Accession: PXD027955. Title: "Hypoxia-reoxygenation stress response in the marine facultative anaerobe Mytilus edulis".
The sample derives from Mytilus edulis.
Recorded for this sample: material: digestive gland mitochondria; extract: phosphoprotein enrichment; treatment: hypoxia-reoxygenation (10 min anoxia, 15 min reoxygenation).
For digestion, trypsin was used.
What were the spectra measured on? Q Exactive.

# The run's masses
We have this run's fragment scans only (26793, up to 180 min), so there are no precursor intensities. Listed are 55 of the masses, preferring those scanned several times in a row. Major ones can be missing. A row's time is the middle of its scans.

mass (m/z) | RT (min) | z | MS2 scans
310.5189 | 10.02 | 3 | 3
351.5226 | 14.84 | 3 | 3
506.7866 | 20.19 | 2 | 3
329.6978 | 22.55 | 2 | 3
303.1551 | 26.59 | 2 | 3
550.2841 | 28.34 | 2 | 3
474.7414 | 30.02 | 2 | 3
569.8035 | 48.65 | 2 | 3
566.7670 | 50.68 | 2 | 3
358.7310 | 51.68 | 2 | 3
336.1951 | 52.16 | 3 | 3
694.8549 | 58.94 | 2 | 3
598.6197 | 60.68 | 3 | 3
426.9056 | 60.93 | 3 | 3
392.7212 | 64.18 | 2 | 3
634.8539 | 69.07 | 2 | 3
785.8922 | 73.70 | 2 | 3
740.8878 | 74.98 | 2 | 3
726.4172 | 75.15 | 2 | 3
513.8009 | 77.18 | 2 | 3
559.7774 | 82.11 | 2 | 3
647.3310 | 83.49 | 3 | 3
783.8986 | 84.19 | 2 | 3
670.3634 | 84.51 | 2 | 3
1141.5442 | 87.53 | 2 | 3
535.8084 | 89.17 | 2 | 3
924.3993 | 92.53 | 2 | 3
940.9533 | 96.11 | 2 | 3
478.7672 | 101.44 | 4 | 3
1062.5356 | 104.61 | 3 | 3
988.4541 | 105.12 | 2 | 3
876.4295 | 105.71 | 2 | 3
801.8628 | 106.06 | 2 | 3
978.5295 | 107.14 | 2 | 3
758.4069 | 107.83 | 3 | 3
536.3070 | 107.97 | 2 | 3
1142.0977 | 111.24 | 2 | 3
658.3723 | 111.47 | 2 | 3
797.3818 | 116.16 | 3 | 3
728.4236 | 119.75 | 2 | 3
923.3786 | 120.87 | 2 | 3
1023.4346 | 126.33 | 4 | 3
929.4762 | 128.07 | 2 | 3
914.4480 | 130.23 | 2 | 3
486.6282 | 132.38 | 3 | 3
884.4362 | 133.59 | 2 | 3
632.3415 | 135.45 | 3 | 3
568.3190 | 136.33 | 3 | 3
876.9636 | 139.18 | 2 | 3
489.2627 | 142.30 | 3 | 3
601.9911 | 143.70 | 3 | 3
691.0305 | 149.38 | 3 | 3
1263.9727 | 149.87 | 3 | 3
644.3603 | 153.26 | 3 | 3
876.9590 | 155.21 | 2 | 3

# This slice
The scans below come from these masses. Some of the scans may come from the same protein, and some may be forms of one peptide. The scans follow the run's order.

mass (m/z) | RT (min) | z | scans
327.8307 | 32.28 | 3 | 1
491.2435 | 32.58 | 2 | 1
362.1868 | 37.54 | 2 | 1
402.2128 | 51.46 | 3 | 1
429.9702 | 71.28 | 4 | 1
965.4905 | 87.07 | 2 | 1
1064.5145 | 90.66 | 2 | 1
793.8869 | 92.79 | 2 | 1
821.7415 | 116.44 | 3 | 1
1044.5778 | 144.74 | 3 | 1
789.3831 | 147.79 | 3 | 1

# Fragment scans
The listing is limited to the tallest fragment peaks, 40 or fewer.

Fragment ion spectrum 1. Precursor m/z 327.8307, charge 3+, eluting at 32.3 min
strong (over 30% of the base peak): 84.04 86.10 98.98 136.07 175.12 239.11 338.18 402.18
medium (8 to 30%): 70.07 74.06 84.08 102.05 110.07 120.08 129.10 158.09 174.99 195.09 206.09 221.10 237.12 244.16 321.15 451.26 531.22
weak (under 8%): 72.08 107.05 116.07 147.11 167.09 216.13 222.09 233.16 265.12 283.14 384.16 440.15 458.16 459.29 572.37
Peak annotations: 338.18 y2, 86.10 Imm-L/I, 136.07 Imm-Y, 239.11 b2, 175.12 y1, 402.18 b3, 84.04 Imm-E-H2O, 110.07 Imm-H, 451.26 y3, 102.05 Imm-E, 74.06 a1, 321.15 y2-NH3, 531.22 b4, 158.09 y1-NH3, 221.10 b2-H2O, 384.16 b3-H2O
Candidate: THYELYR
Confidence: 99%
From: Septin (MEDL_22122, A0A8S3RF37)

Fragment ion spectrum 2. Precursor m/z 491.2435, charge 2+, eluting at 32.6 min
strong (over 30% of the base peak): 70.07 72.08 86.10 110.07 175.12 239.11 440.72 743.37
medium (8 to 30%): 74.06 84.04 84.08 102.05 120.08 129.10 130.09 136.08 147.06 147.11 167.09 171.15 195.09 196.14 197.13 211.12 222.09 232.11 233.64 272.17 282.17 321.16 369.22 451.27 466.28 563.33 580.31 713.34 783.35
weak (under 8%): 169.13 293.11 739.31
Same neutral mass as scan 1, at another charge and at about the same time. Recurring here: that scan's b2, y1 and y3.
Peak annotations: 743.37 y5, 239.11 b2, 110.07 Imm-H, 86.10 Imm-L/I, 175.12 y1, 440.72 y6++, 136.08 Imm-Y, 580.31 y4, 321.16 y2-NH3, 84.04 Imm-E-H2O, 451.27 y3, 211.12 a2, 102.05 Imm-E, 74.06 a1, 293.11 int YE
Candidate: THYELYR
Confidence: 99%
From: Septin (MEDL_22122, A0A8S3RF37)

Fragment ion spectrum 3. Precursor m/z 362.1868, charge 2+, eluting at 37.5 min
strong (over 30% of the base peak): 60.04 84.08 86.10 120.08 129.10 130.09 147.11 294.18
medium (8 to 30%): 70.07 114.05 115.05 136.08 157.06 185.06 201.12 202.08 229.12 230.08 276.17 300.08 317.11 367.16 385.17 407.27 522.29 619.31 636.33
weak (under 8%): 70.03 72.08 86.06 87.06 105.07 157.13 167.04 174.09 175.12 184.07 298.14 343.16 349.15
Peak annotations: 60.04 Imm-S, 86.10 Imm-L/I, 129.10 y1-H2O, 147.11 y1, 84.08 Imm-K-NH3, 120.08 Imm-F, 130.09 y1-NH3, 522.29 y4, 202.08 b3, 115.05 b2, 317.11 b4, 407.27 y3, 87.06 a2, 184.07 b3-H2O, 174.09 a3
Candidate: GGSDFLK
Confidence: 80%
Next best: GGSDLFK [15%]
The order of two neighbouring residues is in doubt.
From: NADH dehydrogenase [ubiquinone] 1 alpha subcomplex subunit 9, mitochondrial (MEDL_16880, A0A8S3R5Y8), if the peptide is right

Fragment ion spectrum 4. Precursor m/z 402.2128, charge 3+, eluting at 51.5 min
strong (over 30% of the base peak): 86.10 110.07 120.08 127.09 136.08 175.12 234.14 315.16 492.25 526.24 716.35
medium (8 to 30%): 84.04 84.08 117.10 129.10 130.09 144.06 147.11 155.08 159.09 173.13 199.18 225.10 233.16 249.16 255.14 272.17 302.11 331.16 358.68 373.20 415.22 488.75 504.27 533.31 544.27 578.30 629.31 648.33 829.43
Peak annotations: 120.08 Imm-F, 86.10 Imm-L/I, 136.08 Imm-Y, 492.25 y4, 716.35 y6, 110.07 Imm-H, 175.12 y1, 315.16 y5++, 358.68 y6++, 629.31 y5, 829.43 y7, 272.17 y2, 544.27 y9-NH3++, 255.14 y2-NH3, 225.10 int SH, 415.22 y7++, 488.75 y8++, 84.04 Imm-Q-NH3
Candidate: VQFLSHGYPR as its M+1 isotope
Confidence: 95%
From: NADH dehydrogenase [ubiquinone] 1 alpha subcomplex subunit 9, mitochondrial (MEDL_16880, A0A8S3R5Y8)

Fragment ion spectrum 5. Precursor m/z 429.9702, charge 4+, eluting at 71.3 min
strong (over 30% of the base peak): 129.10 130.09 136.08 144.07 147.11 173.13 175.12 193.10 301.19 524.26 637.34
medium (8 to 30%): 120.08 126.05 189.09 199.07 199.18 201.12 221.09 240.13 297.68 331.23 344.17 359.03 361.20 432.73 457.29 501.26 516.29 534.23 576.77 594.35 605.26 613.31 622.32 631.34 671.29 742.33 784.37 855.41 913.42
Peak annotations: 524.26 b13+++, 129.10 y1-H2O, 130.09 y1-NH3, 147.11 y1, 501.26 y8++, 189.09 a2, 120.08 Imm-F, 622.32 y10++, 534.23 int DRFD, 432.73 y7++, 331.23 y3, 613.31 y10-H2O++, 199.07 b2-H2O
Candidate: DTEKELHDRFDALK
Confidence: 90%
From: Septin (MEDL_22122, A0A8S3RF37)

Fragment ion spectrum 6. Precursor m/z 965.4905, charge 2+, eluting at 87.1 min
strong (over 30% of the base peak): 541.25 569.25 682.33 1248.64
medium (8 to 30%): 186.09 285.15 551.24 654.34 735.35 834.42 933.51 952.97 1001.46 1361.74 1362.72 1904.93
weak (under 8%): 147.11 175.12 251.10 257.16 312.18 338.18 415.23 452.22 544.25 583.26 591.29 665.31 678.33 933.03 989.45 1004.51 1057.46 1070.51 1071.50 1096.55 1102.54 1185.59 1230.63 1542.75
Peak annotations: 1248.64 y12, 682.33 b6, 569.25 b5, 541.25 a5, 654.34 a6, 735.35 y7, 834.42 y8, 1361.74 y13, 551.24 b5-H2O, 1230.63 y12-H2O, 1004.51 y10, 147.11 y1, 678.33 y6, 665.31 b6-NH3, 591.29 y5, 452.22 int NSHL, 1096.55 b10, 338.18 int SHL
Candidate: VMNSHLPFAVVGSSDEIK
Confidence: 99%
From: Septin (MEDL_22122, A0A8S3RF37)

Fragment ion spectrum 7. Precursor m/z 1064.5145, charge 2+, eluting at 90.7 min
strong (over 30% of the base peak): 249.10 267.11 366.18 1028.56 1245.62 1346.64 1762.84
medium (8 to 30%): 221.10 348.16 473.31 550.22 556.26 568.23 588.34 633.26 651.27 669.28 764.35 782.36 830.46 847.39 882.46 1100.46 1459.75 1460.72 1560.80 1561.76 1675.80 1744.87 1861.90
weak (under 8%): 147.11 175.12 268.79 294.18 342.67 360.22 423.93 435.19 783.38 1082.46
Peak annotations: 267.11 b2, 366.18 b3, 1028.56 y9, 249.10 b2-H2O, 1346.64 y12, 1762.84 y16, 1245.62 y11, 1100.46 b10, 550.22 b5-H2O, 1861.90 y17, 651.27 b6-H2O, 764.35 b7-H2O, 588.34 y5, 348.16 b3-H2O, 556.26 int PTLED, 1675.80 y15, 1560.80 y14, 473.31 y4, 568.23 b5, 830.46 y7, 782.36 b7, 1459.75 y13, 1744.87 y16-H2O, 669.28 b6, 360.22 y3, 1082.46 b10-H2O, 435.19 b4-H2O, 147.11 y1
Candidate: EHVSDTLTGC(+57.02)PTLEDLNVK
Confidence: 99%
From: NADH dehydrogenase [ubiquinone] 1 alpha subcomplex subunit 9, mitochondrial (MEDL_16880, A0A8S3R5Y8)

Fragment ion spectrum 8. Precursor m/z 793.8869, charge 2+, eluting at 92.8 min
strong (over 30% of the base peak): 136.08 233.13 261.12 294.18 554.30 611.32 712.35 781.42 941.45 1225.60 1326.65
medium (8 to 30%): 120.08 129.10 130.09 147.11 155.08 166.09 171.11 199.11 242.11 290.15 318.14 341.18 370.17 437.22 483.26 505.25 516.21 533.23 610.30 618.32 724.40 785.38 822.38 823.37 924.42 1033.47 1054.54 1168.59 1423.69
Peak annotations: 611.32 y5, 941.45 y8, 1326.65 y12, 136.08 Imm-Y, 1225.60 y11, 781.42 y7, 294.18 y2, 554.30 y4, 233.13 a2, 261.12 b2, 712.35 y13++, 1054.54 y9, 129.10 y1-H2O, 120.08 Imm-F, 147.11 y1, 370.17 int PTGN, 318.14 int GPY, 1033.47 b10, 199.11 int PT, 171.11 int GI, 1168.59 y10, 130.09 y1-NH3, 724.40 y6, 155.08 int GP, 516.21 b5-NH3, 924.42 y8-NH3, 1423.69 y13, 533.23 b5
Candidate: YPTGNIC(+57.02)GIGPYFK
Confidence: 99%
From: NADH dehydrogenase [ubiquinone] 1 alpha subcomplex subunit 9, mitochondrial (MEDL_16880, A0A8S3R5Y8)

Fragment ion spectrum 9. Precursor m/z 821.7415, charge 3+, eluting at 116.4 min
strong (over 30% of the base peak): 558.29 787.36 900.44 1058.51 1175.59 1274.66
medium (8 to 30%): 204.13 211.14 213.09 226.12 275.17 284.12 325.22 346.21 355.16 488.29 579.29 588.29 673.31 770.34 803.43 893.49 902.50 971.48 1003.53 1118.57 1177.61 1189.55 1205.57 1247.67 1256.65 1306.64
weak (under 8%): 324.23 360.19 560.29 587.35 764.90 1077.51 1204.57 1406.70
Peak annotations: 558.29 y6, 1175.59 b11, 787.36 y8, 900.44 y9, 1274.66 b12, 1058.51 y11, 902.50 b8, 1189.55 y12, 803.43 b7, 971.48 y10, 673.31 y7, 346.21 y4, 204.13 y2, 275.17 y3, 284.12 int PDA, 1118.57 b10, 1003.53 b9, 579.29 b11-H2O++, 325.22 b3, 355.16 int PDAA, 770.34 y8-NH3, 213.09 int DP, 488.29 b4, 1256.65 b12-H2O, 587.35 b5, 360.19 int PVY
Candidate: KPVYVTDVTDGVMSALNDPDAAGK
Confidence: 99%
From: NADH dehydrogenase [ubiquinone] 1 alpha subcomplex subunit 9, mitochondrial (MEDL_16880, A0A8S3R5Y8)

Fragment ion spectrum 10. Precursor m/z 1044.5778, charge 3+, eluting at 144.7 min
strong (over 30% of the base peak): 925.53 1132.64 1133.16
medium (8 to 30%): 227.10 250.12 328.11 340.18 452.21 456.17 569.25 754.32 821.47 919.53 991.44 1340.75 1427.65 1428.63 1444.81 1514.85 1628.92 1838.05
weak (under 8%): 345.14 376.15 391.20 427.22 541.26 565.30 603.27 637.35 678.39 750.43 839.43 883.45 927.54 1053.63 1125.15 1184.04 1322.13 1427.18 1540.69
Peak annotations: 925.53 y8, 1132.64 y20++, 569.25 int PDDQL, 456.17 int PDDQ, 328.11 int PDD, 1514.85 y13, 1838.05 y16, 452.21 int PPQE, 340.18 int LPE, 919.53 y16++, 754.32 b7, 1053.63 y9, 427.22 int PELS, 637.35 int PELSPL
Candidate: ALNPDDQLPELSPLIANYLKPPQEIITK as its M+1 isotope
Confidence: 60%
From: XRCC5 (MEDL_66325, A0A8S3VFB8), if the peptide is right

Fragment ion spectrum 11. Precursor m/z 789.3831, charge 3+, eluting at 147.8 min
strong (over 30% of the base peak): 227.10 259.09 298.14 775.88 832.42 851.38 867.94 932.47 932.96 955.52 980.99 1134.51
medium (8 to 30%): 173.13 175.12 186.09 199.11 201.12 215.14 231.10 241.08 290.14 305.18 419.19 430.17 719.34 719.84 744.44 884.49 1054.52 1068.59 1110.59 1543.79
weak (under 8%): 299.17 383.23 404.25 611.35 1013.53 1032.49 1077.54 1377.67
Peak annotations: 980.99 y17++, 867.94 y15++, 775.88 y13++, 851.38 y7, 298.14 int PEA, 832.42 y14++, 259.09 b2, 1134.51 y10, 932.47 y16++, 227.10 int PE, 175.12 y1, 231.10 a2, 419.19 y3, 1054.52 y18++, 199.11 int PE-CO, 290.14 y2, 241.08 b2-H2O, 719.84 y12++ isotope, 719.34 y12++
Candidate: EEFPEAIIFRPADIFGDEDR
Confidence: 99%
From: NADH dehydrogenase [ubiquinone] 1 alpha subcomplex subunit 9, mitochondrial (MEDL_16880, A0A8S3R5Y8)

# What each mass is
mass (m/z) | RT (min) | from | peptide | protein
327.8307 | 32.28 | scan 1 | THYELYR | Septin (A0A8S3RF37)
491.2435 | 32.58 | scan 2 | THYELYR | Septin (A0A8S3RF37)
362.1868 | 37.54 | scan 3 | GGSDFLK (uncertain) | NADH dehydrogenase [ubiquinone] 1 alpha subcomplex subunit 9, mitochondrial (A0A8S3R5Y8), if the peptide is right
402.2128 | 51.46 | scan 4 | VQFLSHGYPR as its M+1 isotope | NADH dehydrogenase [ubiquinone] 1 alpha subcomplex subunit 9, mitochondrial (A0A8S3R5Y8)
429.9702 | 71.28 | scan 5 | DTEKELHDRFDALK | Septin (A0A8S3RF37)
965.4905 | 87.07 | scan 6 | VMNSHLPFAVVGSSDEIK | Septin (A0A8S3RF37)
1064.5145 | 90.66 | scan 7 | EHVSDTLTGC(+57.02)PTLEDLNVK | NADH dehydrogenase [ubiquinone] 1 alpha subcomplex subunit 9, mitochondrial (A0A8S3R5Y8)
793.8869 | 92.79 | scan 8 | YPTGNIC(+57.02)GIGPYFK | NADH dehydrogenase [ubiquinone] 1 alpha subcomplex subunit 9, mitochondrial (A0A8S3R5Y8)
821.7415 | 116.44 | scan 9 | KPVYVTDVTDGVMSALNDPDAAGK | NADH dehydrogenase [ubiquinone] 1 alpha subcomplex subunit 9, mitochondrial (A0A8S3R5Y8)
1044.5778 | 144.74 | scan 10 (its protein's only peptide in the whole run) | ALNPDDQLPELSPLIANYLKPPQEIITK as its M+1 isotope (uncertain) | XRCC5 (A0A8S3VFB8), if the peptide is right (rests on one peptide)
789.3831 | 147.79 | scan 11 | EEFPEAIIFRPADIFGDEDR | NADH dehydrogenase [ubiquinone] 1 alpha subcomplex subunit 9, mitochondrial (A0A8S3R5Y8)

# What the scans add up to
- Scans 1, 2, 5 and 6: 3 peptides of Septin (MEDL_22122, A0A8S3RF37). These scans cover residues 227-244, 292-298 and 354-367 of its 411 residues.
- Scans 4, 7, 8, 9 and 11: 5 peptides of NADH dehydrogenase [ubiquinone] 1 alpha subcomplex subunit 9, mitochondrial (MEDL_16880, A0A8S3R5Y8). These scans cover residues 198-217, 246-269, 294-307, 316-325 and 334-352 of its 397 residues. Scan 3 may belong here too.